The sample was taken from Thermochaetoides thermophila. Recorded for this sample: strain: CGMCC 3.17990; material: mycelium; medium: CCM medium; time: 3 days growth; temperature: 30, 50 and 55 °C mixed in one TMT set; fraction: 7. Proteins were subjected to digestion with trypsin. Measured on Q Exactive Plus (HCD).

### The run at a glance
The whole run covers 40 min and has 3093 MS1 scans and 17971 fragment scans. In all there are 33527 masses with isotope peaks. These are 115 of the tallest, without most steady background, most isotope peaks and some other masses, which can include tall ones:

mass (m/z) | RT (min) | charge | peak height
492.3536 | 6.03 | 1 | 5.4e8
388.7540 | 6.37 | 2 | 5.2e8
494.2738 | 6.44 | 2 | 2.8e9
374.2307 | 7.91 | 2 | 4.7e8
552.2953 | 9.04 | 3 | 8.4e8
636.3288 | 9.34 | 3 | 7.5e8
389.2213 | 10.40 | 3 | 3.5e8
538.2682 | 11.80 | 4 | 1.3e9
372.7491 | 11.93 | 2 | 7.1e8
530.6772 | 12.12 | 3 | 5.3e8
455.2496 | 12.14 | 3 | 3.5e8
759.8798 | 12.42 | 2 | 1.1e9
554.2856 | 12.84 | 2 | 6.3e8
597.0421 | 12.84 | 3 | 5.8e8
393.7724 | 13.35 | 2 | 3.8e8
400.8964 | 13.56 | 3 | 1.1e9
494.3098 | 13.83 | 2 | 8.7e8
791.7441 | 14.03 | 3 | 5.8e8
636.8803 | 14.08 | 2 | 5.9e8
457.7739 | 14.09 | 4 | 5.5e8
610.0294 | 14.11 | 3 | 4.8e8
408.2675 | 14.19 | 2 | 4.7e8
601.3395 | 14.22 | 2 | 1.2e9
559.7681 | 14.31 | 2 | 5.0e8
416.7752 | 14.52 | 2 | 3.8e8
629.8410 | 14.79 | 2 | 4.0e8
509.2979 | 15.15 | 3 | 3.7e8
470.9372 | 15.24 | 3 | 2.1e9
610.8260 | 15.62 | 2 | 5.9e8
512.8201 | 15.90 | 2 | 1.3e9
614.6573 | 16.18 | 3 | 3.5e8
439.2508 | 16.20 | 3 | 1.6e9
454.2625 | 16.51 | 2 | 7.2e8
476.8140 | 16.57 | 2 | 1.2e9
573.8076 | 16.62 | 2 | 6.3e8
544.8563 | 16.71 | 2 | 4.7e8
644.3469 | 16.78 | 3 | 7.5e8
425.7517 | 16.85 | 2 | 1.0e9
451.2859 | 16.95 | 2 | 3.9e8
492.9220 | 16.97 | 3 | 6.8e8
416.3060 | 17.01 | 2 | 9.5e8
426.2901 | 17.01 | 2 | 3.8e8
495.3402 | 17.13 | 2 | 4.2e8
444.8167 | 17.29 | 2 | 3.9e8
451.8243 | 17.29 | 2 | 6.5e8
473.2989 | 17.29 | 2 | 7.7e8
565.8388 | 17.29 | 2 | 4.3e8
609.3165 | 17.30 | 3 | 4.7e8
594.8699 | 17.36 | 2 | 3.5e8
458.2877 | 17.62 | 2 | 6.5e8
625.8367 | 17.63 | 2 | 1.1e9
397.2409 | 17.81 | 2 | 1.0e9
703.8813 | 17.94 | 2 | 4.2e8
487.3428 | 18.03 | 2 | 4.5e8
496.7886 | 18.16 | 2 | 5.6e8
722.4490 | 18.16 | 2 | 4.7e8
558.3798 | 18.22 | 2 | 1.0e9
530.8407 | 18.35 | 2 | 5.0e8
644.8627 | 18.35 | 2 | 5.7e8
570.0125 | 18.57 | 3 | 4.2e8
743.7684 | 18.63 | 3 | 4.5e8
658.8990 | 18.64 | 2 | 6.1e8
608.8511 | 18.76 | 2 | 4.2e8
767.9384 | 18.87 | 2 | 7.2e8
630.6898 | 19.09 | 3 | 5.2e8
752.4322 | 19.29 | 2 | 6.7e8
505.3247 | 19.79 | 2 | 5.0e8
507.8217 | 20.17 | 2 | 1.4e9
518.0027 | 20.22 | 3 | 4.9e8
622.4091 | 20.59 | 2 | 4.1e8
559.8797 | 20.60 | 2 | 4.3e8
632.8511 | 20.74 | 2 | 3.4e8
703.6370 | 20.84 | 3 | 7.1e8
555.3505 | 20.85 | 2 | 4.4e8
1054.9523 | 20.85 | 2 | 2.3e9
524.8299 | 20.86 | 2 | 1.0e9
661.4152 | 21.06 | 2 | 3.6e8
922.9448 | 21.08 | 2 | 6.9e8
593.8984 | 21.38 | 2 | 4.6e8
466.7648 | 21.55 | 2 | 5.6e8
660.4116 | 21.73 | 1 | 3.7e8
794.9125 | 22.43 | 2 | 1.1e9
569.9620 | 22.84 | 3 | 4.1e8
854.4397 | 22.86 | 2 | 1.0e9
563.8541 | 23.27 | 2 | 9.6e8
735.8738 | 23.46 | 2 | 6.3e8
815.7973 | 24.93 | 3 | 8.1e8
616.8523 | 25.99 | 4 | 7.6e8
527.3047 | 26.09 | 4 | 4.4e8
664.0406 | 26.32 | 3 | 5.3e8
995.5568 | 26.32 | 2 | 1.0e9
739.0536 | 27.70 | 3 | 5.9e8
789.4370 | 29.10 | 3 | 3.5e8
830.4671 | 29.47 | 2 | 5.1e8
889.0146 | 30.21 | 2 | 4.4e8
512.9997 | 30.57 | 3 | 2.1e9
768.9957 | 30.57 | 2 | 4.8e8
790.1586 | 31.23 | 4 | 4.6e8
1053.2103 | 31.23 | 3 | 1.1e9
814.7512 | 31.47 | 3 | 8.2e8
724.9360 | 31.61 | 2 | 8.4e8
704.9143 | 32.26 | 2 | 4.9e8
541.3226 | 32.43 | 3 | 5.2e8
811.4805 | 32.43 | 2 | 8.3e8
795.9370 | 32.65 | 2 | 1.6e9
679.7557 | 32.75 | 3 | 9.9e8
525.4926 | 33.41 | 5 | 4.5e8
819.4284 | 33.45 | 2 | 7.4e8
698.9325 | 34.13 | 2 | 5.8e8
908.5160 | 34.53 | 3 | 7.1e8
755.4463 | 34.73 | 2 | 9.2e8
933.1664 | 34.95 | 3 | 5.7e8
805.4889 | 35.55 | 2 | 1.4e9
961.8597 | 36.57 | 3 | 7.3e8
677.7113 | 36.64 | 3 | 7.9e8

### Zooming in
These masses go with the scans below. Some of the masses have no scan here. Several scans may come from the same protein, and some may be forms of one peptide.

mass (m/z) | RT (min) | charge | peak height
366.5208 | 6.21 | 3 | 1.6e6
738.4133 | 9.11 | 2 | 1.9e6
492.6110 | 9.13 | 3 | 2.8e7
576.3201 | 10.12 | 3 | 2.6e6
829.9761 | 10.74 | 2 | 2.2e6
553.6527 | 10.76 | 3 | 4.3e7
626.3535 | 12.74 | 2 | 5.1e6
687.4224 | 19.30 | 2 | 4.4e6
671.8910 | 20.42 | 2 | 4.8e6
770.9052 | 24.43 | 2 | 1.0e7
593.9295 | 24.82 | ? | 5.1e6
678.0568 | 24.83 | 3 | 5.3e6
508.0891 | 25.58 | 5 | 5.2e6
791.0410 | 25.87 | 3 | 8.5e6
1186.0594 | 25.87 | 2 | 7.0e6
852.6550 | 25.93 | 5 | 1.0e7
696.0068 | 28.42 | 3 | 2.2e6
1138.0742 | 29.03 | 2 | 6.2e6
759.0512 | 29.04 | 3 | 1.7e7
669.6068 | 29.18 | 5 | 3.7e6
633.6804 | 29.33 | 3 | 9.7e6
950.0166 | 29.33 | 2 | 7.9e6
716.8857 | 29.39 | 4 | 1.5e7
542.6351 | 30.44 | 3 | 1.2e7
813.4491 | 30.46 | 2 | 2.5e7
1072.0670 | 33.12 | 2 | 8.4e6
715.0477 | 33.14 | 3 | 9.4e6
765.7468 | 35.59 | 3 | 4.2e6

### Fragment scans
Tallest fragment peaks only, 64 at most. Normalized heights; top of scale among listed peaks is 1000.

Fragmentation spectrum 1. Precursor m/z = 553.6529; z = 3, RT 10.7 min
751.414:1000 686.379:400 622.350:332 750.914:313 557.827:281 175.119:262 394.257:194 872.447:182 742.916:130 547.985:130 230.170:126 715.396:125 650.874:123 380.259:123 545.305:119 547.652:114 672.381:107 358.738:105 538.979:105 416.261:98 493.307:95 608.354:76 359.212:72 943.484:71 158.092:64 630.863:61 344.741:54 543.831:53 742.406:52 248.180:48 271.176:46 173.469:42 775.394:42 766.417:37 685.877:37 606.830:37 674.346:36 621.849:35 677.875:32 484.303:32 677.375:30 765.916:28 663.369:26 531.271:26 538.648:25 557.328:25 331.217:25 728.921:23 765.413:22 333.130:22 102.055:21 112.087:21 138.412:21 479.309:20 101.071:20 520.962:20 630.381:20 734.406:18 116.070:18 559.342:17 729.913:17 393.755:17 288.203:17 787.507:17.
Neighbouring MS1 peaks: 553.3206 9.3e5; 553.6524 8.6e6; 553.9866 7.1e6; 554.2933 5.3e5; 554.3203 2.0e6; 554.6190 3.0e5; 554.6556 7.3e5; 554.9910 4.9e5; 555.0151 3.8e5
Interpretation: (+229.16)-EK(+229.16)APTEEQLR [0.99]
From: Putative transcription elongation factor (CTHT_0060860, G0SF55, Chaetomium thermophilum)
Fragment annotation:
* 101.071 = imm Q
* 102.055 = imm E
* 112.087 = imm R-NH3
* 158.092 = y1-NH3
* 175.119 = y1
* 230.170 = cleaved tag
* 271.176 = y2-NH3
* 288.203 = y2
* 331.217 = a1
* 358.738 = b2(2+)
* 359.212 = b1
* 394.257 = b3(2+)
* 416.261 = y3
* 484.303 = b5-H2O(2+)
* 493.307 = b5(2+)
* 545.305 = y4
* 547.652 = prec-H2O(3+)
* 547.985 = prec-H2O(3+) M+1
* 557.827 = b6(2+)
* 622.350 = b7(2+)
* 650.874 = y9(2+)
* 674.346 = y5
* 677.375 = b8-H2O(2+)
* 677.875 = b8-H2O(2+) M+1
* 686.379 = b8(2+)
* 734.406 = b9-NH3(2+)
* 742.916 = b9(2+)
* 775.394 = y6
* 787.507 = b3
* 872.447 = y7
* 943.484 = y8

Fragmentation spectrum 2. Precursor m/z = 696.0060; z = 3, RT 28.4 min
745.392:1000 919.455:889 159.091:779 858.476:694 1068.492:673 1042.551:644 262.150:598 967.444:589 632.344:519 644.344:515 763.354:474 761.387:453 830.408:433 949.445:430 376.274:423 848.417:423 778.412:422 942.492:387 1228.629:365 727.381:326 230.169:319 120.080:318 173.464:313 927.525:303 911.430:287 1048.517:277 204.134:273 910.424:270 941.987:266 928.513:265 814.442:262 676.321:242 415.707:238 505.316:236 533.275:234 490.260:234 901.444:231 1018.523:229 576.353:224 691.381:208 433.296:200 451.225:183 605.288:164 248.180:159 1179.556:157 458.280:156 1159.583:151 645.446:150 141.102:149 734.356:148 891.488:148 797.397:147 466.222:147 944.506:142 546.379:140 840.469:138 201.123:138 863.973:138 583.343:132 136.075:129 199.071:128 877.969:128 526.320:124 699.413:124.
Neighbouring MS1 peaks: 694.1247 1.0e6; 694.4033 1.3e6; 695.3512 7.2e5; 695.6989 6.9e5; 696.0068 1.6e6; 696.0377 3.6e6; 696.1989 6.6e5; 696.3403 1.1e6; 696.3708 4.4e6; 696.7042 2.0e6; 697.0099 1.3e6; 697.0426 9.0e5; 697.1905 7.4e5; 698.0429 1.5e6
Interpretation: (+229.16)-SESVESAVTGFSADLDSR [0.99]
From: Uncharacterized protein (CTHT_0046680, G0S9Q0, Chaetomium thermophilum)
Fragment annotation:
* 120.080 = imm F
* 230.169 = cleaved tag
* 262.150 = y2
* 490.260 = y4
* 533.275 = b3
* 605.288 = y5
* 632.344 = b4
* 676.321 = y6
* 761.387 = b5
* 763.354 = y7
* 830.408 = b6-H2O
* 848.417 = b6
* 901.444 = b7-H2O
* 910.424 = y8
* 911.430 = y8 M+1
* 919.455 = b7
* 967.444 = y9
* 1018.523 = b8
* 1068.492 = y10

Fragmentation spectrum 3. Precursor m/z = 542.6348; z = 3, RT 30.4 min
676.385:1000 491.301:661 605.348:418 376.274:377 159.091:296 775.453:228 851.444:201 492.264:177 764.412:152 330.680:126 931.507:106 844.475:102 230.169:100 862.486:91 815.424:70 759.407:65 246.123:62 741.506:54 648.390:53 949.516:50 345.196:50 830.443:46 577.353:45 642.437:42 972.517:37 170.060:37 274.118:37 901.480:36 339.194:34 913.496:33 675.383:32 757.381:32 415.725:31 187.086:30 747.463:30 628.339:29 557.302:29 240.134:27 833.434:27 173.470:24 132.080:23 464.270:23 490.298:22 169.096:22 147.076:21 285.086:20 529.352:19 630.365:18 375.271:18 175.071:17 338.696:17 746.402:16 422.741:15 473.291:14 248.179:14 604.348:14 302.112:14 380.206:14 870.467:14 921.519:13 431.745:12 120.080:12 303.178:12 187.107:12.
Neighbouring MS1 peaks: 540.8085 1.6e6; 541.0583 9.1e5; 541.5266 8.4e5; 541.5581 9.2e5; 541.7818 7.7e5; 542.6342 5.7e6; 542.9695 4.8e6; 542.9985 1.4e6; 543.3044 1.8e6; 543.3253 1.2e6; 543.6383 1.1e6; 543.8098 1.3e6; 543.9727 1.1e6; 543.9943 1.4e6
Interpretation: (+229.16)-DFLAVSSWDK(+229.16) [0.99]
From: mRNA export factor GLE2 (GLE2, G0SEA3, Chaetomium thermophilum)
Fragment annotation:
* 120.080 = imm F
* 147.076 = SS-CO internal
* 159.091 = imm W
* 169.096 = VS-H2O internal
* 175.071 = SS internal
* 187.107 = VS internal
* 230.169 = cleaved tag
* 246.123 = SW-CO internal
* 274.118 = SW internal
* 302.112 = WD internal
* 330.680 = y3-NH3(2+)
* 339.194 = y3(2+)
* 345.196 = b1
* 376.274 = y1
* 464.270 = a2
* 473.291 = y2-H2O
* 491.301 = y2
* 492.264 = b2
* 577.353 = a3
* 605.348 = b3
* 648.390 = a4
* 676.385 = b4
* 746.402 = y4-H2O
* 747.463 = a5
* 764.412 = y4
* 775.453 = b5
* 833.434 = y5-H2O
* 844.475 = b6-H2O
* 851.444 = y5
* 862.486 = b6
* 921.519 = a7
* 931.507 = b7-H2O
* 949.516 = b7

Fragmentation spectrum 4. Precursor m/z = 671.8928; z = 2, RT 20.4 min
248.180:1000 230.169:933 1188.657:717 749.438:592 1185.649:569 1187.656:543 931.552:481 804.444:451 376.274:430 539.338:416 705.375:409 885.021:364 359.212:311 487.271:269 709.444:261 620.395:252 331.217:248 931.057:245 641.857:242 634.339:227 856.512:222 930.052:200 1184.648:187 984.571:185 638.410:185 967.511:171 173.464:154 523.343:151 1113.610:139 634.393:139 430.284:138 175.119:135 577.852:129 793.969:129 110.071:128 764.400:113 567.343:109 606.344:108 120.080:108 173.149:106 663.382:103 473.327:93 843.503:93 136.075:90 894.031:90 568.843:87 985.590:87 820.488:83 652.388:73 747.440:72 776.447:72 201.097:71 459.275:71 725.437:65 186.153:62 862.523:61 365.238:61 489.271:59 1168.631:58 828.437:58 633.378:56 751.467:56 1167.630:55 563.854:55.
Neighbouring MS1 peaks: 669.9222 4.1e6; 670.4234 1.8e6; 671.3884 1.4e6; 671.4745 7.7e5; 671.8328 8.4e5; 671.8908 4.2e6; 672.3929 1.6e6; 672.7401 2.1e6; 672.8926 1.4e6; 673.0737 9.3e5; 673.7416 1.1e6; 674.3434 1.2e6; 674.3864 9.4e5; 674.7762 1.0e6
Interpretation: (+229.16)-EQFAVYK(+229.16) [0.99]
From: Exosome complex exonuclease rrp6-like protein (CTHT_0016380, G0S289, Chaetomium thermophilum)
Fragment annotation:
* 120.080 = imm F
* 136.075 = imm Y
* 230.169 = cleaved tag
* 331.217 = a1
* 359.212 = b1
* 376.274 = y1
* 459.275 = a2
* 487.271 = b2
* 539.338 = y2
* 606.344 = a3
* 620.395 = y3-H2O
* 634.339 = b3
* 638.410 = y3
* 663.382 = prec-NH3(2+)
* 705.375 = b4
* 709.444 = y4
* 776.447 = a5
* 804.444 = b5
* 856.512 = y5
* 967.511 = b6
* 984.571 = y6

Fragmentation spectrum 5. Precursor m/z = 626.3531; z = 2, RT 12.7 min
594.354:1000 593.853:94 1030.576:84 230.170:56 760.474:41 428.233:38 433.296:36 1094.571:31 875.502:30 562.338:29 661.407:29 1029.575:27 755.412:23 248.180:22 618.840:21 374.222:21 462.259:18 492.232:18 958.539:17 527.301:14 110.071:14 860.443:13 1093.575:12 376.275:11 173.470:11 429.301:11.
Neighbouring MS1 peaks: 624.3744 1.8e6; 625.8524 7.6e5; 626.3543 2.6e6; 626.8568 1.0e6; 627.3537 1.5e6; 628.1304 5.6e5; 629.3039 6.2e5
Interpretation: (+229.16)-M(+15.99)DVVEGK(+229.16) [0.90]
From: Glutaredoxin-like protein (CTHT_0060080, G0SEX9, Chaetomium thermophilum)
Fragment annotation:
* 230.170 = cleaved tag
* 376.275 = y1
* 428.233 = b2-CH4SO
* 433.296 = y2
* 492.232 = b2
* 527.301 = b3-CH4SO
* 562.338 = y3
* 594.354 = prec-CH4SO(2+)
* 661.407 = y4
* 755.412 = b5-CH4SO
* 760.474 = y5
* 875.502 = y6

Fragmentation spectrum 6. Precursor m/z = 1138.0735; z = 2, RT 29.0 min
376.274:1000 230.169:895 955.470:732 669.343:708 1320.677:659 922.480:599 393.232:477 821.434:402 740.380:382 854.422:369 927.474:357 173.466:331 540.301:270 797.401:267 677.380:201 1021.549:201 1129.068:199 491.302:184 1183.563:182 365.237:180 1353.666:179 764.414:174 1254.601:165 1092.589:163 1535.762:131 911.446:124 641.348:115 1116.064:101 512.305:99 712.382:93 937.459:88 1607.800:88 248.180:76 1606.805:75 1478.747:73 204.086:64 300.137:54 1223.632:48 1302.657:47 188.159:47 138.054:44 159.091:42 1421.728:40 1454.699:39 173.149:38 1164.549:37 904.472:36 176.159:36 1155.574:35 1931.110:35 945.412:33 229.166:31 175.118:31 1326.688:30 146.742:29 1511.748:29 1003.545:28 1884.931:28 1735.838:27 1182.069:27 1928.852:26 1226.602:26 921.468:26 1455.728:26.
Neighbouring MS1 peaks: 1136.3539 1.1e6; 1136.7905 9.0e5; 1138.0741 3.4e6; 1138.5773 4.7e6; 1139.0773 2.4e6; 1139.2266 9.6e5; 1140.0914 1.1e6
Interpretation: (+229.16)-YFEAGGTPMAVTGSWDK(+229.16) [0.99]
From: mRNA export factor GLE2 (GLE2, G0SEA3, Chaetomium thermophilum)
Fragment annotation:
* 159.091 = imm W
* 230.169 = cleaved tag
* 300.137 = PMA internal
* 365.237 = a1
* 376.274 = y1
* 393.232 = b1
* 491.302 = y2
* 512.305 = a2
* 540.301 = b2
* 641.348 = a3
* 669.343 = b3
* 677.380 = y3
* 712.382 = a4
* 740.380 = b4
* 764.414 = y4
* 797.401 = b5
* 821.434 = y5
* 854.422 = b6
* 904.472 = y6-H2O
* 922.480 = y6
* 927.474 = a7
* 937.459 = b7-H2O
* 955.470 = b7
* 1003.545 = y7-H2O
* 1021.549 = y7
* 1092.589 = y8
* 1129.068 = prec-H2O(2+)
* 1155.574 = a9
* 1183.563 = b9
* 1223.632 = y9
* 1226.602 = a10
* 1254.601 = b10
* 1302.657 = y10-H2O
* 1320.677 = y10
* 1353.666 = b11
* 1421.728 = y11
* 1478.747 = y12
* 1511.748 = b13
* 1535.762 = y13
* 1606.805 = y14
* 1607.800 = y14 M+1
* 1735.838 = y15

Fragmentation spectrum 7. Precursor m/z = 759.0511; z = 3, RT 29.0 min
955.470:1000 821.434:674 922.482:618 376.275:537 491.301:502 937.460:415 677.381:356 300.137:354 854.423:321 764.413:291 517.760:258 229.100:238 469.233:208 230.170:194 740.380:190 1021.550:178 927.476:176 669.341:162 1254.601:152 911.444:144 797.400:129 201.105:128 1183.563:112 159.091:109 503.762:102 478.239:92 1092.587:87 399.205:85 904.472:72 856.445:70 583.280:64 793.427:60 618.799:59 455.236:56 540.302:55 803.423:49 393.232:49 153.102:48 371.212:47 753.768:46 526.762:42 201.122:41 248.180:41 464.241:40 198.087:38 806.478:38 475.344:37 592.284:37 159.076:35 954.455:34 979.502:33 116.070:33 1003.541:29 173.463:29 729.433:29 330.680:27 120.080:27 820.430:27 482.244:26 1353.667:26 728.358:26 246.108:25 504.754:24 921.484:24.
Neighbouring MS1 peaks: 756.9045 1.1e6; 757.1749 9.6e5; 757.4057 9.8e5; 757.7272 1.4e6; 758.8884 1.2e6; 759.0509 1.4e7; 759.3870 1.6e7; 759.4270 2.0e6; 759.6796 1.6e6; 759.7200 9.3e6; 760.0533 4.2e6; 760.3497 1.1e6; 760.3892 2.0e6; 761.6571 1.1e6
The same neutral mass as scan 6, at another charge and at about the same time. The peaks in common include scan 6's y1, y2, y3, y4, y5, y6, y7 and y8.
Interpretation: (+229.16)-YFEAGGTPMAVTGSWDK(+229.16) [0.99]
From: mRNA export factor GLE2 (GLE2, G0SEA3, Chaetomium thermophilum)
Fragment annotation:
* 120.080 = imm F
* 159.076 = GT internal
* 159.091 = imm W
* 201.105 = PM-CO internal
* 201.122 = VT internal
* 229.100 = PM internal
* 230.170 = cleaved tag
* 246.108 = TGS internal
* 300.137 = PMA internal
* 330.680 = y3-NH3(2+)
* 376.275 = y1
* 393.232 = b1
* 399.205 = PMAV internal
* 491.301 = y2
* 540.302 = b2
* 669.341 = b3
* 677.381 = y3
* 740.380 = b4
* 764.413 = y4
* 797.400 = b5
* 803.423 = y5-H2O
* 821.434 = y5
* 854.423 = b6
* 904.472 = y6-H2O
* 922.482 = y6
* 927.476 = a7
* 937.460 = b7-H2O
* 955.470 = b7
* 1003.541 = y7-H2O
* 1021.550 = y7
* 1092.587 = y8
* 1183.563 = b9
* 1254.601 = b10
* 1353.667 = b11

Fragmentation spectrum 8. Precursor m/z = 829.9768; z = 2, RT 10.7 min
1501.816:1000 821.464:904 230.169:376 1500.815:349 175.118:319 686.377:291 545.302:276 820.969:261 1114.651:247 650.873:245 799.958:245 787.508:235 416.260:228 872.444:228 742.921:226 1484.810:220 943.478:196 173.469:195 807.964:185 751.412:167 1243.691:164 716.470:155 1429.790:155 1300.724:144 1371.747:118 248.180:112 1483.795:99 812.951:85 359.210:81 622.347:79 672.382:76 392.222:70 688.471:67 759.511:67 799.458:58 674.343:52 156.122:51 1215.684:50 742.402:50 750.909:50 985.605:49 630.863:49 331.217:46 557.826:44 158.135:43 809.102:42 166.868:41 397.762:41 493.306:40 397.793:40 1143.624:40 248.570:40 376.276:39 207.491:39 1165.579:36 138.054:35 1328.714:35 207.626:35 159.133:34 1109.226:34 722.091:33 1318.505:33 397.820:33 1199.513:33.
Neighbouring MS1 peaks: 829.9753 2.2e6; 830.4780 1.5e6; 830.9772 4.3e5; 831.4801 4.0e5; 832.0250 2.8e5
Same neutral mass as scan 1, at another charge and at about the same time. Shared peaks include that scan's b9(2+), y1, y3, y4, y5, y7, y8 and y9(2+).
Interpretation: (+229.16)-EK(+229.16)APTEEQLR [0.99]
From: Putative transcription elongation factor (CTHT_0060860, G0SF55, Chaetomium thermophilum)
Fragment annotation:
* 175.118 = y1
* 230.169 = cleaved tag
* 331.217 = a1
* 359.210 = b1
* 416.260 = y3
* 493.306 = b5(2+)
* 545.302 = y4
* 557.826 = b6(2+)
* 622.347 = b7(2+)
* 650.873 = y9(2+)
* 674.343 = y5
* 686.377 = b8(2+)
* 688.471 = a2
* 716.470 = b2
* 742.921 = b9(2+)
* 759.511 = a3
* 787.508 = b3
* 820.969 = prec-H2O(2+)
* 821.464 = prec-NH3(2+)
* 872.444 = y7
* 943.478 = y8
* 985.605 = b5
* 1114.651 = b6
* 1243.691 = b7
* 1300.724 = y9
* 1371.747 = b8

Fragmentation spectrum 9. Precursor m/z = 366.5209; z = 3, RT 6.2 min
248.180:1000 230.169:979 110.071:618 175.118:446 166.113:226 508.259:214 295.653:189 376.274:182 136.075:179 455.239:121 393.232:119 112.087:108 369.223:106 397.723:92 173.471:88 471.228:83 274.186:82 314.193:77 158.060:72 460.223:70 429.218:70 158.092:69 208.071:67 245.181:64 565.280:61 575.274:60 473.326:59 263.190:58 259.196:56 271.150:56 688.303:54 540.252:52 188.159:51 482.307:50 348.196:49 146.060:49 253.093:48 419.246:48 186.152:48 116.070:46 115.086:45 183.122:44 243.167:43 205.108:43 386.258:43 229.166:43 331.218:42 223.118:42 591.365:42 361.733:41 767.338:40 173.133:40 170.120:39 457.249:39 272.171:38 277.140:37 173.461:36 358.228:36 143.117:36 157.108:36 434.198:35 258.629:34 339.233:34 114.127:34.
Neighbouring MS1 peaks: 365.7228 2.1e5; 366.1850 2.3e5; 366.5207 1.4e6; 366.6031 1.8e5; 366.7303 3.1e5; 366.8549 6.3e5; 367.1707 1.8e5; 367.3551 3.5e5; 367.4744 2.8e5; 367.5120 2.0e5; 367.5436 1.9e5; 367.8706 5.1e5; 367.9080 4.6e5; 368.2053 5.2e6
Interpretation: (+229.16)-YDGSDRR [0.98]
From: SANT domain-containing protein (CTHT_0015680, G0S219, Chaetomium thermophilum)
Fragment annotation:
* 112.087 = imm R-NH3
* 136.075 = imm Y
* 157.108 = y1-H2O
* 158.092 = y1-NH3
* 166.113 = y2(2+)
* 175.118 = y1
* 230.169 = cleaved tag
* 258.629 = y4-NH3(2+)
* 295.653 = y5(2+)
* 314.193 = y2-NH3
* 331.218 = y2
* 393.232 = b1
* 429.218 = y3-NH3
* 508.259 = b2
* 565.280 = b3
* 688.303 = y6-NH3
* 767.338 = b5

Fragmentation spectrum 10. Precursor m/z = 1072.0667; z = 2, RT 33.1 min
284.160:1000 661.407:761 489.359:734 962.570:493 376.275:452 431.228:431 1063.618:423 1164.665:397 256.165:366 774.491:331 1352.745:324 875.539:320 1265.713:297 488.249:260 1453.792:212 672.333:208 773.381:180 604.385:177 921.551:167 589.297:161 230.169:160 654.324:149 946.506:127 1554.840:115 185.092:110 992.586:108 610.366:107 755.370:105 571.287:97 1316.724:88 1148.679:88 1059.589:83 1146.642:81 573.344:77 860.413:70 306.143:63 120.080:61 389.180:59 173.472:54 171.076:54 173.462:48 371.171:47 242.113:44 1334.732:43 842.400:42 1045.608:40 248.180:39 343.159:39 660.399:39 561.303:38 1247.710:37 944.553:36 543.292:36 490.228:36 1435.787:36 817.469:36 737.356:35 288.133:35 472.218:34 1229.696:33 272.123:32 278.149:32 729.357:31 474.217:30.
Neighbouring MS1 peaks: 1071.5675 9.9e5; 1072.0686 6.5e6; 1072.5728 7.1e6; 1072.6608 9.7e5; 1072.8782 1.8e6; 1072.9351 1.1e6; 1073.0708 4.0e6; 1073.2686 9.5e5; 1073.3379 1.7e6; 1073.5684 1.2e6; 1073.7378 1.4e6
Interpretation: (+42.01)-AGLFGTTTSTTTSTLGDLK(+229.16) [0.99]
From: mRNA export factor GLE2 (GLE2, G0SEA3, Chaetomium thermophilum)
Fragment annotation:
* 120.080 = imm F
* 171.076 = b2
* 230.169 = cleaved tag
* 256.165 = a3
* 284.160 = b3
* 288.133 = FGT-H2O internal
* 306.143 = FGT internal
* 376.275 = y1
* 431.228 = b4
* 488.249 = b5
* 489.359 = y2
* 561.303 = a6
* 571.287 = b6-H2O
* 589.297 = b6
* 604.385 = y3
* 661.407 = y4
* 672.333 = b7-H2O
* 773.381 = b8-H2O
* 774.491 = y5
* 860.413 = b9-H2O
* 875.539 = y6
* 944.553 = y7-H2O
* 962.570 = y7
* 1045.608 = y8-H2O
* 1063.618 = y8
* 1164.665 = y9
* 1247.710 = y10-H2O
* 1265.713 = y10
* 1334.732 = y11-H2O
* 1352.745 = y11
* 1435.787 = y12-H2O
* 1453.792 = y12
* 1554.840 = y13

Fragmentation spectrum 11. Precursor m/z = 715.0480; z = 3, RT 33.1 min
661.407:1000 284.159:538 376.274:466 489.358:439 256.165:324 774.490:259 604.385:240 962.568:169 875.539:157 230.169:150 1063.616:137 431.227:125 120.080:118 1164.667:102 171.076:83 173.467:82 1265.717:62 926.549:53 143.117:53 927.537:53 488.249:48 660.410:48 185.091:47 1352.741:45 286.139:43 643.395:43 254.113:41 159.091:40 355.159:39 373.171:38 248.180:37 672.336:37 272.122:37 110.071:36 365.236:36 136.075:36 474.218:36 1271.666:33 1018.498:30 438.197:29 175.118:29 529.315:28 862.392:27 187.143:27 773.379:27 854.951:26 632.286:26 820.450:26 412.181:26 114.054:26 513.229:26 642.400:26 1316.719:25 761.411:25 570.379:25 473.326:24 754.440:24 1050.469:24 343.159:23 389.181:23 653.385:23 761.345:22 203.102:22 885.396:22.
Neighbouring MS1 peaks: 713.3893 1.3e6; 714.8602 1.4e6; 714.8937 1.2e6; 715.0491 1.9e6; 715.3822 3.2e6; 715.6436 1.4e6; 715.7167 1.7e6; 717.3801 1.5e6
The same neutral mass as scan 10, at another charge and at about the same time. Shared peaks include scan 10's y4, y5, y6, y7, y8, y9, y10 and y11.
Interpretation: (+42.01)-AGLFGTTTSTTTSTLGDLK(+229.16) [0.99]
From: mRNA export factor GLE2 (GLE2, G0SEA3, Chaetomium thermophilum)
Fragment annotation:
* 114.054 = b1
* 120.080 = imm F
* 171.076 = b2
* 185.091 = TT-H2O internal
* 203.102 = TT internal
* 230.169 = cleaved tag
* 256.165 = a3
* 284.159 = b3
* 286.139 = LGD internal
* 376.274 = y1
* 431.227 = b4
* 488.249 = b5
* 489.358 = y2
* 604.385 = y3
* 643.395 = y4-H2O
* 661.407 = y4
* 672.336 = b7-H2O
* 773.379 = b8-H2O
* 774.490 = y5
* 875.539 = y6
* 962.568 = y7
* 1063.616 = y8
* 1164.667 = y9
* 1265.717 = y10
* 1352.741 = y11

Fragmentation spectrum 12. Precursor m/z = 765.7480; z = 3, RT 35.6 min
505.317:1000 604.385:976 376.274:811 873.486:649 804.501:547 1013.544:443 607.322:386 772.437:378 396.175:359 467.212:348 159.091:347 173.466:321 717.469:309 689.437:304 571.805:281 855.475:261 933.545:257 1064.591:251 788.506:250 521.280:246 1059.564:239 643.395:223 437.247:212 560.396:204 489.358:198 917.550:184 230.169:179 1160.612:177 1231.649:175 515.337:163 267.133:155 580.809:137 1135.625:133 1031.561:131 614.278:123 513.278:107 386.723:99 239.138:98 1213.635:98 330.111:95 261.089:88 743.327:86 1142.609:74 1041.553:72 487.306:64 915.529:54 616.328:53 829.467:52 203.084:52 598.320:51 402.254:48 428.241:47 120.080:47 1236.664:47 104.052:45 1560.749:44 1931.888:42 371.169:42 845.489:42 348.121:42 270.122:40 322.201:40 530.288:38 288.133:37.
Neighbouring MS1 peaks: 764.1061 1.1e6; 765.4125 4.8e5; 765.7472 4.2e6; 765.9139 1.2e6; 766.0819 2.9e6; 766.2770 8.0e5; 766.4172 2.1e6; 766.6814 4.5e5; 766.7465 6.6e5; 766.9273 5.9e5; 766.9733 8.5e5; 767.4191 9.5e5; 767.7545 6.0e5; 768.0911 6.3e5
Interpretation: (+229.16)-ATIQETWTAMESLVEK(+229.16) [0.99]
From: NAD(P)H-dependent D-xylose reductase-like protein (CTHT_0056950, G0SCE7, Chaetomium thermophilum)
Fragment annotation:
* 104.052 = imm M
* 159.091 = imm W
* 203.084 = AM internal
* 230.169 = cleaved tag
* 261.089 = ME internal
* 270.122 = TW-H2O internal
* 288.133 = TW internal
* 330.111 = MES-H2O internal
* 348.121 = MES internal
* 376.274 = y1
* 402.254 = b2
* 487.306 = y2-H2O
* 505.317 = y2
* 515.337 = b3
* 604.385 = y3
* 643.395 = b4
* 717.469 = y4
* 772.437 = b5
* 804.501 = y5
* 845.489 = a6
* 855.475 = b6-H2O
* 873.486 = b6
* 915.529 = y6-H2O
* 933.545 = y6
* 1041.553 = b7-H2O
* 1059.564 = b7
* 1064.591 = y7
* 1135.625 = y8
* 1142.609 = b8-H2O
* 1160.612 = b8
* 1213.635 = b9-H2O
* 1231.649 = b9
* 1236.664 = y9
* 1560.749 = b12-H2O

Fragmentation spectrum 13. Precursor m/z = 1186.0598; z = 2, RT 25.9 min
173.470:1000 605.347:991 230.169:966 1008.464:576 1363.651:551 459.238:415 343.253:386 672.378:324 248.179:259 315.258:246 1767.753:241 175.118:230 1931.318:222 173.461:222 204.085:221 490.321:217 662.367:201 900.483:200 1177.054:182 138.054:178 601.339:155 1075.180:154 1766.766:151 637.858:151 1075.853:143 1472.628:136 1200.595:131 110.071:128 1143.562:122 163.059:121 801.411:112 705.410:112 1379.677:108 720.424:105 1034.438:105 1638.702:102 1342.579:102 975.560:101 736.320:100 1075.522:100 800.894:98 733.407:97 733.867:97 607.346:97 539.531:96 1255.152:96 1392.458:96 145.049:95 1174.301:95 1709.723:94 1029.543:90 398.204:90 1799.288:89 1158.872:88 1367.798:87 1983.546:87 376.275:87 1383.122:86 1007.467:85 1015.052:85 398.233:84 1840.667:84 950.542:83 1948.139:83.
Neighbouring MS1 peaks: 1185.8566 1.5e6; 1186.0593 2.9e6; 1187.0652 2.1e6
Interpretation: (+229.16)-LFDGAC(+57.02)DYGNEVEAGQGIAR [0.99]
From: NAD(P)H-dependent D-xylose reductase-like protein (CTHT_0056950, G0SCE7, Chaetomium thermophilum)
Fragment annotation:
* 175.118 = y1
* 230.169 = cleaved tag
* 315.258 = a1
* 343.253 = b1
* 490.321 = b2
* 601.339 = y6
* 605.347 = b3
* 662.367 = b4
* 672.378 = y7
* 705.410 = a5
* 733.407 = b5
* 801.411 = y8
* 900.483 = y9
* 1008.464 = b7
* 1029.543 = y10
* 1143.562 = y11
* 1177.054 = prec-H2O(2+)
* 1200.595 = y12
* 1342.579 = b10
* 1363.651 = y13
* 1638.702 = y15
* 1709.723 = y16
* 1766.766 = y17

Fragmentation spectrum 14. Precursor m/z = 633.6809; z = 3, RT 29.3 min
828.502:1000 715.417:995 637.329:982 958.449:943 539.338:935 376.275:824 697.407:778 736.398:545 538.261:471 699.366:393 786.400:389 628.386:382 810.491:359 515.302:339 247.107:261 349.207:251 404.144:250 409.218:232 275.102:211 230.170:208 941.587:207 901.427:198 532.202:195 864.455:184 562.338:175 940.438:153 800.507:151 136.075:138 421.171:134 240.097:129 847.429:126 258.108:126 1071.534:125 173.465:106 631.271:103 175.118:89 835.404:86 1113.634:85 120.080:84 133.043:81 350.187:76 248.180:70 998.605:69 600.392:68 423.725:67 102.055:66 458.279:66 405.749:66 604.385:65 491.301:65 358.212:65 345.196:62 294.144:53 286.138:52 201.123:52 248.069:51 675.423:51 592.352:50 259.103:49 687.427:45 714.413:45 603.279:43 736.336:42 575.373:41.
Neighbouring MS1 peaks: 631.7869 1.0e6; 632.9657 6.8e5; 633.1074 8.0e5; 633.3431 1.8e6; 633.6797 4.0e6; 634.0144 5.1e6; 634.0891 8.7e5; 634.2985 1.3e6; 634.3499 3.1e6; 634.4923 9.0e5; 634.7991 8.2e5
Interpretation: (+229.16)-DLGISLIGDSC(+57.02)YK(+229.16) [0.99]
From: Mannose-P-dolichol utilization defect 1 protein homolog (CTHT_0058880, G0SCZ1, Chaetomium thermophilum)
Fragment annotation:
* 133.043 = imm C(cam)
* 136.075 = imm Y
* 201.123 = IS internal
* 230.170 = cleaved tag
* 248.069 = SC(+57.02) internal
* 286.138 = IGD internal
* 345.196 = b1
* 350.187 = y3(2+)
* 376.275 = y1
* 458.279 = b2
* 515.302 = b3
* 539.338 = y2
* 600.392 = a4
* 628.386 = b4
* 687.427 = a5
* 697.407 = b5-H2O
* 699.366 = y3
* 715.417 = b5
* 786.400 = y4
* 800.507 = a6
* 810.491 = b6-H2O
* 828.502 = b6
* 901.427 = y5
* 940.438 = y6-H2O
* 941.587 = b7
* 958.449 = y6
* 998.605 = b8
* 1071.534 = y7
* 1113.634 = b9

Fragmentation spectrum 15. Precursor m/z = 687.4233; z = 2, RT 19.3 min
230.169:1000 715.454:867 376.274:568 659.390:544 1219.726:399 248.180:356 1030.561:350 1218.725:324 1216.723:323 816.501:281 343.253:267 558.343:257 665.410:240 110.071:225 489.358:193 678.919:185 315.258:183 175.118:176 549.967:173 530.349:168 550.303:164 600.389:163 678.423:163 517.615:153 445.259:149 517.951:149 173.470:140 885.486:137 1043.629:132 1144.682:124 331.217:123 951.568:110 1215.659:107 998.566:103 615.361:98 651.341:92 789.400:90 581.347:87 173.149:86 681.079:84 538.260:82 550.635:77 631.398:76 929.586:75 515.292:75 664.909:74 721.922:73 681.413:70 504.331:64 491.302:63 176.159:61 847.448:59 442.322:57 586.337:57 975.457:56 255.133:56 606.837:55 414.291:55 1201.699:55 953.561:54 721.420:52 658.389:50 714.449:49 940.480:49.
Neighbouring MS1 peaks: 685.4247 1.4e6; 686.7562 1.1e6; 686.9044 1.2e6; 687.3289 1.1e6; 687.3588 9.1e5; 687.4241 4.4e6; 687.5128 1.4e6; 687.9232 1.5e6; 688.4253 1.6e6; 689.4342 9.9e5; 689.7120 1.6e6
Interpretation: (+229.16)-TNLTPELK(+229.16) [0.99]
From: Fcf2 pre-rRNA processing C-terminal domain-containing protein (CTHT_0022510, G0S4E3, Chaetomium thermophilum)
Fragment annotation:
* 230.169 = cleaved tag
* 331.217 = b1
* 376.274 = y1
* 445.259 = b2
* 489.358 = y2
* 530.349 = a3
* 558.343 = b3
* 600.389 = y3-H2O
* 631.398 = a4
* 659.390 = b4
* 678.423 = prec-H2O(2+)
* 678.919 = prec-H2O(2+) M+1
* 715.454 = y4
* 816.501 = y5
* 885.486 = b6
* 929.586 = y6
* 998.566 = b7
* 1043.629 = y7

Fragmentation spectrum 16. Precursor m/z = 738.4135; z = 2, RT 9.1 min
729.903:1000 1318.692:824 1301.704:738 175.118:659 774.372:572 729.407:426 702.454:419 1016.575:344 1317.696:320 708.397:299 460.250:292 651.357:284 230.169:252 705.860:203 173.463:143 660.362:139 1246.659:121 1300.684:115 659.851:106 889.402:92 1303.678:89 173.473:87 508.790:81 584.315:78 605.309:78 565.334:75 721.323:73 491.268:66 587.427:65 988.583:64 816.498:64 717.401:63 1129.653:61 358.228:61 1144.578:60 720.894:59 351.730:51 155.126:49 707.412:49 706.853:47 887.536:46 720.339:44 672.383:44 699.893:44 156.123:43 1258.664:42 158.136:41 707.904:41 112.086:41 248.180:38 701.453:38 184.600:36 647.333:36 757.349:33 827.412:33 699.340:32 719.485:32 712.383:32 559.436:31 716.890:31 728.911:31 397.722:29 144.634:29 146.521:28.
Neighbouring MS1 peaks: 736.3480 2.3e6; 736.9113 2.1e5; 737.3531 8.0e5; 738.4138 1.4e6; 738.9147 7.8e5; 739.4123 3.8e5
Interpretation: (+229.16)-K(+229.16)DNAELGDR [0.99]
From: Putative transcription elongation factor (CTHT_0060860, G0SF55, Chaetomium thermophilum)
Fragment annotation:
* 112.086 = imm R-NH3
* 175.118 = y1
* 230.169 = cleaved tag
* 460.250 = y4
* 508.790 = b5(2+)
* 559.436 = a1
* 565.334 = b6(2+)
* 587.427 = b1
* 651.357 = b8(2+)
* 702.454 = b2
* 729.407 = prec-H2O(2+)
* 729.903 = prec-NH3(2+)
* 757.349 = y7-NH3
* 774.372 = y7
* 816.498 = b3
* 887.536 = b4
* 889.402 = y8
* 988.583 = a5
* 1016.575 = b5
* 1129.653 = b6
* 1301.704 = b8

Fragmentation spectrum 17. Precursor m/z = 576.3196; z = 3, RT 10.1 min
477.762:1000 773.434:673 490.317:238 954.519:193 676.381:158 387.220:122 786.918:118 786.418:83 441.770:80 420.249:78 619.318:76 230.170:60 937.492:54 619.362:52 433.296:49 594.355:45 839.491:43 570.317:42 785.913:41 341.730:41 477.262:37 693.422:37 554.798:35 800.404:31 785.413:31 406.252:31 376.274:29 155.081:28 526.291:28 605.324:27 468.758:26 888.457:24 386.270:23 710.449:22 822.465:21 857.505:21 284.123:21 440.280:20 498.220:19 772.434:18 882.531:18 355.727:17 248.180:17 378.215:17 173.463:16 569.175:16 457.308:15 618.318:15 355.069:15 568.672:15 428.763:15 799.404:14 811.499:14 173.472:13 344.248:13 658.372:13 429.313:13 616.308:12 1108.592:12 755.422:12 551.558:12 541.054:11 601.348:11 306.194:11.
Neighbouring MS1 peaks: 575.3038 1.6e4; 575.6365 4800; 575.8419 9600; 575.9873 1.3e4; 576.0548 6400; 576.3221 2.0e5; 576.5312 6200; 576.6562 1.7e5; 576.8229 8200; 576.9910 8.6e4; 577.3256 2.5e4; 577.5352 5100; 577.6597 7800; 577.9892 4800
Interpretation: (+229.16)-RAPGVEDPGEGGK(+229.16) [0.99]
From: Uncharacterized protein (CTHT_0020030, G0S382, Chaetomium thermophilum)
Fragment annotation:
* 155.081 = PG internal
* 230.170 = cleaved tag
* 284.123 = PGE internal
* 306.194 = b4(2+)
* 355.727 = b5(2+)
* 376.274 = y1
* 378.215 = y6-H2O(2+)
* 386.270 = b1
* 387.220 = y6(2+)
* 420.249 = b6(2+)
* 429.313 = a2
* 433.296 = y2
* 440.280 = b2-NH3
* 457.308 = b2
* 468.758 = b7-H2O(2+)
* 477.762 = b7(2+)
* 490.317 = y3
* 498.220 = PGVED internal
* 526.291 = b8(2+)
* 554.798 = b9(2+)
* 570.317 = prec-H2O(3+)
* 594.355 = b4-NH3
* 601.348 = y4-H2O
* 619.318 = b10(2+)
* 619.362 = y4
* 658.372 = y5-H2O
* 676.381 = y5
* 693.422 = b5-NH3
* 710.449 = b5
* 755.422 = y6-H2O
* 773.434 = y6
* 811.499 = a6
* 822.465 = b6-NH3
* 839.491 = b6
* 888.457 = y7
* 937.492 = b7-NH3
* 954.519 = b7
* 1108.592 = b9

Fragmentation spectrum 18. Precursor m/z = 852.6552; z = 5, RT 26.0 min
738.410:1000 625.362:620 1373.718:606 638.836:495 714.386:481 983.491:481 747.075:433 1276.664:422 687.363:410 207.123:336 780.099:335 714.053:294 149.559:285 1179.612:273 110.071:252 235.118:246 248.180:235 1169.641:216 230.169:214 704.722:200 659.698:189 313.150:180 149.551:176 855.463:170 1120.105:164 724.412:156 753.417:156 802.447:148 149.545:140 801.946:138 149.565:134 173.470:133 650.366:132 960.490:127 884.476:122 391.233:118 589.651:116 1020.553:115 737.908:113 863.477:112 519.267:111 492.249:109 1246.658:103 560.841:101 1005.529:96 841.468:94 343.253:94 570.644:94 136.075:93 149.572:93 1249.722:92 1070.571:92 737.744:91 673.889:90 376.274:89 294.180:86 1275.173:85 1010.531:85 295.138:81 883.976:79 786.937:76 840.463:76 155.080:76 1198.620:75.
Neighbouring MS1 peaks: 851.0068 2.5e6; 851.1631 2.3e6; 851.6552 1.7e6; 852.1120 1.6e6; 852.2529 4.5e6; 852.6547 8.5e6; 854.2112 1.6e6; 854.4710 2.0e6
Interpretation: no peptide assigned

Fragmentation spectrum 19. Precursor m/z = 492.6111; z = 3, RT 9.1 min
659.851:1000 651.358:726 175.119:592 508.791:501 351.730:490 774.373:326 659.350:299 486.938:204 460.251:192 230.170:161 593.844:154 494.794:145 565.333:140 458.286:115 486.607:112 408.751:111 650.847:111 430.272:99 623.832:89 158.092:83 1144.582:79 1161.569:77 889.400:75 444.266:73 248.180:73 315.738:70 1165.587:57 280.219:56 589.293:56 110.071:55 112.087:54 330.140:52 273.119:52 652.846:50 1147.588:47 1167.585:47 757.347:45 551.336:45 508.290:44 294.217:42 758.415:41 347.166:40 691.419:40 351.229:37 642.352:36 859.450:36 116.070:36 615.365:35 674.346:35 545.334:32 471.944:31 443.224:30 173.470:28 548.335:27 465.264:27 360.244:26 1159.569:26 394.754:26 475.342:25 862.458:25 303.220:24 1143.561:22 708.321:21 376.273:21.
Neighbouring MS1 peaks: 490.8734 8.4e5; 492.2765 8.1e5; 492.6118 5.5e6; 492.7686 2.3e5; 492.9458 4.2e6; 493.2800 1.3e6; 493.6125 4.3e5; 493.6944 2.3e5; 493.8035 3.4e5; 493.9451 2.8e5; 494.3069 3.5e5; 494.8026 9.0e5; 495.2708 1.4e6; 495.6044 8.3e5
The same neutral mass as scan 16, in a different charge state and at about the same time. Recurring here: that scan's b5(2+), b6(2+), b8(2+), y1, y4, y7 and y8.
Interpretation: (+229.16)-K(+229.16)DNAELGDR [0.99]
From: Putative transcription elongation factor (CTHT_0060860, G0SF55, Chaetomium thermophilum)
Fragment annotation:
* 112.087 = imm R-NH3
* 158.092 = y1-NH3
* 175.119 = y1
* 230.170 = cleaved tag
* 273.119 = y2-NH3
* 294.217 = b1(2+)
* 330.140 = y3-NH3
* 347.166 = y3
* 351.730 = b2(2+)
* 408.751 = b3(2+)
* 443.224 = y4-NH3
* 444.266 = b4(2+)
* 460.251 = y4
* 486.607 = prec-H2O(3+)
* 486.938 = prec-NH3(3+)
* 508.791 = b5(2+)
* 565.333 = b6(2+)
* 589.293 = y5
* 593.844 = b7(2+)
* 642.352 = b8-H2O(2+)
* 651.358 = b8(2+)
* 757.347 = y7-NH3
* 774.373 = y7
* 889.400 = y8

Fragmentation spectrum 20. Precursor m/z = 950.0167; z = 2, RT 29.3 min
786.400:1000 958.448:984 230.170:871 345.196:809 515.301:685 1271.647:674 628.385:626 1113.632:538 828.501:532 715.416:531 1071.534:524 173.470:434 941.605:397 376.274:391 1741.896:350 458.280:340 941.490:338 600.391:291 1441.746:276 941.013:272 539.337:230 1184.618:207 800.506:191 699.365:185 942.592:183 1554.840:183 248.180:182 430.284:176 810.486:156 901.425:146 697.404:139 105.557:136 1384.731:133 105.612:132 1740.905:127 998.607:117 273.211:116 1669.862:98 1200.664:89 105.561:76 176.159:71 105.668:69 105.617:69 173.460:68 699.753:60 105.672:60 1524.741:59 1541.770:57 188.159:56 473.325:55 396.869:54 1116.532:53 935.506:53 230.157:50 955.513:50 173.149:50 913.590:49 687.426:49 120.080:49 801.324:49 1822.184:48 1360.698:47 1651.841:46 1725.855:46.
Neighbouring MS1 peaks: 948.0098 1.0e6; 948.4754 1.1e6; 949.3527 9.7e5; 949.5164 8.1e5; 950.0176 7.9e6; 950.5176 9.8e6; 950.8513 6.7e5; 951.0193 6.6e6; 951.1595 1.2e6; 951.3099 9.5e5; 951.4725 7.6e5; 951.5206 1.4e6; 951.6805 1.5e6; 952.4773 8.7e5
Same neutral mass as scan 14, at another charge and at about the same time. The peaks in common include that scan's b9, y1, y2, y3, y4, y5, y6 and y7.
Interpretation: (+229.16)-DLGISLIGDSC(+57.02)YK(+229.16) [0.99]
From: Mannose-P-dolichol utilization defect 1 protein homolog (CTHT_0058880, G0SCZ1, Chaetomium thermophilum)
Fragment annotation:
* 230.170 = cleaved tag
* 345.196 = b1
* 376.274 = y1
* 430.284 = a2
* 458.280 = b2
* 515.301 = b3
* 539.337 = y2
* 600.391 = a4
* 628.385 = b4
* 687.426 = a5
* 697.404 = b5-H2O
* 699.365 = y3
* 715.416 = b5
* 786.400 = y4
* 800.506 = a6
* 810.486 = b6-H2O
* 828.501 = b6
* 901.425 = y5
* 941.013 = prec-H2O(2+)
* 958.448 = y6
* 998.607 = b8
* 1071.534 = y7
* 1113.632 = b9
* 1184.618 = y8
* 1200.664 = b10
* 1271.647 = y9
* 1360.698 = b11
* 1384.731 = y10
* 1441.746 = y11
* 1554.840 = y12

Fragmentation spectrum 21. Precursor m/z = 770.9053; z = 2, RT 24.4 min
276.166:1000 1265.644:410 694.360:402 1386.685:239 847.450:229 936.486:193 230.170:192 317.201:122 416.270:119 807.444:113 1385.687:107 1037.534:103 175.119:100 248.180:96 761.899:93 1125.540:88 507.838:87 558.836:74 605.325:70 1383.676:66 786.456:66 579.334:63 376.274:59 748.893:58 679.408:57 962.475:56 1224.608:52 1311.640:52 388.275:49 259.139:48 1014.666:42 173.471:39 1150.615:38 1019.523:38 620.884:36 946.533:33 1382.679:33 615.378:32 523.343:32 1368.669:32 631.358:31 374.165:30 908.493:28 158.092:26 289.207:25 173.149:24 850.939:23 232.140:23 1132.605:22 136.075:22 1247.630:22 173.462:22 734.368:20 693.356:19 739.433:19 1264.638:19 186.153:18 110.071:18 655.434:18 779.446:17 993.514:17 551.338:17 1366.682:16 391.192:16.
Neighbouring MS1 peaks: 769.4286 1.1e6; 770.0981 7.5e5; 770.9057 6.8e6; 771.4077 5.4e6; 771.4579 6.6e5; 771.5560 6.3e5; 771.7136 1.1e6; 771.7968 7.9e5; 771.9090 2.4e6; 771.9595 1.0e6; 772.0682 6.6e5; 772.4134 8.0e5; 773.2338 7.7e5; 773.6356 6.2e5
Interpretation: (+229.16)-SVYDLETLDTR [0.99]
From: Putative glycerol transporter protein (CTHT_0060740, G0SF43, Chaetomium thermophilum)
Fragment annotation:
* 136.075 = imm Y
* 158.092 = y1-NH3
* 175.119 = y1
* 230.170 = cleaved tag
* 259.139 = y2-NH3
* 276.166 = y2
* 289.207 = a1
* 317.201 = b1
* 374.165 = y3-NH3
* 388.275 = a2
* 391.192 = y3
* 416.270 = b2
* 551.338 = a3
* 579.334 = b3
* 605.325 = y5
* 694.360 = b4
* 734.368 = y6
* 761.899 = prec-H2O(2+)
* 779.446 = a5
* 807.444 = b5
* 847.450 = y7
* 908.493 = a6
* 936.486 = b6
* 962.475 = y8
* 1019.523 = b7-H2O
* 1037.534 = b7
* 1125.540 = y9
* 1132.605 = b8-H2O
* 1150.615 = b8
* 1224.608 = y10
* 1247.630 = b9-H2O
* 1265.644 = b9
* 1366.682 = b10

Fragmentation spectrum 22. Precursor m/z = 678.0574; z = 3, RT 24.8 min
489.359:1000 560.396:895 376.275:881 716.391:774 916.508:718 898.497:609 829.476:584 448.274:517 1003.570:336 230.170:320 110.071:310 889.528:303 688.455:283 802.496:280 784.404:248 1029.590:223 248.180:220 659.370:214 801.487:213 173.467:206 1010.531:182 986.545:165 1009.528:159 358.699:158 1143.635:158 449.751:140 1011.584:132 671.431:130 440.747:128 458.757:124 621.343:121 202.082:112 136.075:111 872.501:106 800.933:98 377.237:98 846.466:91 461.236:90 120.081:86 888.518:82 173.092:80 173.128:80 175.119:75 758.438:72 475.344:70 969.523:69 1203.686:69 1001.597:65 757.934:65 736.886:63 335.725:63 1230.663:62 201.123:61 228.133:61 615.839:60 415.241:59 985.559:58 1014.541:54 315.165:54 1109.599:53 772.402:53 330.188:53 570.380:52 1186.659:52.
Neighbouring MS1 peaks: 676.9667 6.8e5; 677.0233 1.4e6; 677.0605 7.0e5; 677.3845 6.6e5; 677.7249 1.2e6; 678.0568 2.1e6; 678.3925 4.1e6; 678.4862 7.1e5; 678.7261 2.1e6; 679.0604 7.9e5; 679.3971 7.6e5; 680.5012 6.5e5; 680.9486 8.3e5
Interpretation: (+229.16)-FAPNGLSINSNQALK(+229.16) [0.99]
From: Uncharacterized protein (CTHT_0020030, G0S382, Chaetomium thermophilum)
Fragment annotation:
* 120.081 = imm F
* 173.128 = LS-CO internal
* 201.123 = LS internal
* 202.082 = NS internal
* 228.133 = IN internal
* 230.170 = cleaved tag
* 315.165 = SIN internal
* 376.275 = y1
* 377.237 = b1
* 448.274 = b2
* 489.359 = y2
* 560.396 = y3
* 659.370 = b4
* 671.431 = y4-NH3
* 688.455 = y4
* 716.391 = b5
* 802.496 = y5
* 829.476 = b6
* 872.501 = y6-NH3
* 888.518 = a7
* 889.528 = y6
* 898.497 = b7-H2O
* 916.508 = b7
* 985.559 = y7-H2O
* 986.545 = y7-NH3
* 1001.597 = a8
* 1003.570 = y7
* 1011.584 = b8-H2O
* 1029.590 = b8
* 1143.635 = b9
* 1186.659 = y9-NH3
* 1203.686 = y9
* 1230.663 = b10

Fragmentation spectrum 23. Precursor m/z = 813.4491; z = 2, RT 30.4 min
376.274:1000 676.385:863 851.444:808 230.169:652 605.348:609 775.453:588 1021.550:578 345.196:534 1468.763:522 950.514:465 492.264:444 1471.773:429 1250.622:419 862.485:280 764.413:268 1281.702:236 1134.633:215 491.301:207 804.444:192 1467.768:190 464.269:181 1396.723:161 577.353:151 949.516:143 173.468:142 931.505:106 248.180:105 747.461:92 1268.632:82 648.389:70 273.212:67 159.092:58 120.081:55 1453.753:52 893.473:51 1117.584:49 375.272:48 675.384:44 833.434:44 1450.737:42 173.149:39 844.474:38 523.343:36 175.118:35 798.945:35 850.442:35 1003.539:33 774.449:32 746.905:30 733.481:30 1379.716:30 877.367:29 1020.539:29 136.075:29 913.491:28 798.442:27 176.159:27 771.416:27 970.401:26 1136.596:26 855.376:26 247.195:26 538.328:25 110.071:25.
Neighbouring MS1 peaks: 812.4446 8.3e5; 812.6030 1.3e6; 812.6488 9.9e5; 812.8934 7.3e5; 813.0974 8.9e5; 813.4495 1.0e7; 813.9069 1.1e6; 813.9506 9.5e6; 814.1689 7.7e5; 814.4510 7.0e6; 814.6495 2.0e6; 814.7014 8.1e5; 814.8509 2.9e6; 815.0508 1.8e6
The same neutral mass as scan 3, in a different charge state and at about the same time. The peaks in common include scan 3's b4, b5, b6, b7, y1, y2, y4 and y5.
Interpretation: (+229.16)-DFLAVSSWDK(+229.16) [0.99]
From: mRNA export factor GLE2 (GLE2, G0SEA3, Chaetomium thermophilum)
Fragment annotation:
* 120.081 = imm F
* 159.092 = imm W
* 230.169 = cleaved tag
* 345.196 = b1
* 376.274 = y1
* 464.269 = a2
* 491.301 = y2
* 492.264 = b2
* 577.353 = a3
* 605.348 = b3
* 648.389 = a4
* 676.385 = b4
* 747.461 = a5
* 764.413 = y4
* 775.453 = b5
* 804.444 = prec-H2O(2+)
* 833.434 = y5-H2O
* 844.474 = b6-H2O
* 851.444 = y5
* 862.485 = b6
* 931.505 = b7-H2O
* 949.516 = b7
* 950.514 = y6
* 1003.539 = y7-H2O
* 1021.550 = y7
* 1117.584 = b8-H2O
* 1134.633 = y8
* 1250.622 = b9
* 1281.702 = y9

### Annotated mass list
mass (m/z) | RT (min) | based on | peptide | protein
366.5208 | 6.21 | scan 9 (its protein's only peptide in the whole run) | (+229.16)-YDGSDRR | SANT domain-containing protein (G0S219) (rests on one peptide)
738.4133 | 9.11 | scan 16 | (+229.16)-K(+229.16)DNAELGDR | Putative transcription elongation factor (G0SF55)
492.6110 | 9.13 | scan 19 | (+229.16)-K(+229.16)DNAELGDR | Putative transcription elongation factor (G0SF55)
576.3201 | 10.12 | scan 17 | (+229.16)-RAPGVEDPGEGGK(+229.16) | Uncharacterized protein (G0S382)
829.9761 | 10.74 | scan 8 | (+229.16)-EK(+229.16)APTEEQLR | Putative transcription elongation factor (G0SF55)
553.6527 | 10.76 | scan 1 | (+229.16)-EK(+229.16)APTEEQLR | Putative transcription elongation factor (G0SF55)
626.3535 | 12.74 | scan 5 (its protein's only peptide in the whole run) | (+229.16)-M(+15.99)DVVEGK(+229.16) | Glutaredoxin-like protein (G0SEX9) (rests on one peptide)
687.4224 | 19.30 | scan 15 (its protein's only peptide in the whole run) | (+229.16)-TNLTPELK(+229.16) | Fcf2 pre-rRNA processing C-terminal domain-containing protein (G0S4E3) (rests on one peptide)
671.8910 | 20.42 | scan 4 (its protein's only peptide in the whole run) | (+229.16)-EQFAVYK(+229.16) | Exosome complex exonuclease rrp6-like protein (G0S289) (rests on one peptide)
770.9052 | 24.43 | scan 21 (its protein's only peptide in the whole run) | (+229.16)-SVYDLETLDTR | Putative glycerol transporter protein (G0SF43) (rests on one peptide)
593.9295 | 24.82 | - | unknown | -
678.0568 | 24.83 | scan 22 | (+229.16)-FAPNGLSINSNQALK(+229.16) | Uncharacterized protein (G0S382)
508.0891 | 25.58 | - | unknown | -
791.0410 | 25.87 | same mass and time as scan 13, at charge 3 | (+229.16)-LFDGAC(+57.02)DYGNEVEAGQGIAR | NAD(P)H-dependent D-xylose reductase-like protein (G0SCE7)
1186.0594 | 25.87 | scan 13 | (+229.16)-LFDGAC(+57.02)DYGNEVEAGQGIAR | NAD(P)H-dependent D-xylose reductase-like protein (G0SCE7)
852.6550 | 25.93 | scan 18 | unknown | -
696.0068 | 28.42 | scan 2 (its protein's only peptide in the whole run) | (+229.16)-SESVESAVTGFSADLDSR | Uncharacterized protein (G0S9Q0) (rests on one peptide)
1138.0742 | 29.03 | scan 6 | (+229.16)-YFEAGGTPMAVTGSWDK(+229.16) | GLE2
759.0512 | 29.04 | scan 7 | (+229.16)-YFEAGGTPMAVTGSWDK(+229.16) | GLE2
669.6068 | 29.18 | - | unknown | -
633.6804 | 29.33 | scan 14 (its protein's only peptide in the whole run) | (+229.16)-DLGISLIGDSC(+57.02)YK(+229.16) | Mannose-P-dolichol utilization defect 1 protein homolog (G0SCZ1) (rests on one peptide)
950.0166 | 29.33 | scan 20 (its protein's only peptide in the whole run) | (+229.16)-DLGISLIGDSC(+57.02)YK(+229.16) | Mannose-P-dolichol utilization defect 1 protein homolog (G0SCZ1) (rests on one peptide)
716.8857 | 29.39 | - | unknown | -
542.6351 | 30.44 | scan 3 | (+229.16)-DFLAVSSWDK(+229.16) | GLE2
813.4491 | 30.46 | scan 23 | (+229.16)-DFLAVSSWDK(+229.16) | GLE2
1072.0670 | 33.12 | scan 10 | (+42.01)-AGLFGTTTSTTTSTLGDLK(+229.16) | GLE2
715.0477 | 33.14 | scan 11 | (+42.01)-AGLFGTTTSTTTSTLGDLK(+229.16) | GLE2
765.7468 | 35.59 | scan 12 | (+229.16)-ATIQETWTAMESLVEK(+229.16) | NAD(P)H-dependent D-xylose reductase-like protein (G0SCE7)

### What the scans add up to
- Scans 1, 8, 16 and 19: 2 peptides of Putative transcription elongation factor (CTHT_0060860, G0SF55, Chaetomium thermophilum). These scans cover residues 35-44 and 203-211 of its 303 residues.
- Scans 3, 6, 7, 10, 11 and 23: 3 peptides of mRNA export factor GLE2 (GLE2, G0SEA3, Chaetomium thermophilum). These scans cover residues 2-20, 47-56 and 127-143 of its 357 residues.
- Scans 12 and 13: 2 peptides of NAD(P)H-dependent D-xylose reductase-like protein (CTHT_0056950, G0SCE7, Chaetomium thermophilum). These scans cover residues 45-64 and 145-160 of its 325 residues.
- Scans 17 and 22: 2 peptides of Uncharacterized protein (CTHT_0020030, G0S382, Chaetomium thermophilum). These scans cover residues 78-92 and 482-494 of its 531 residues.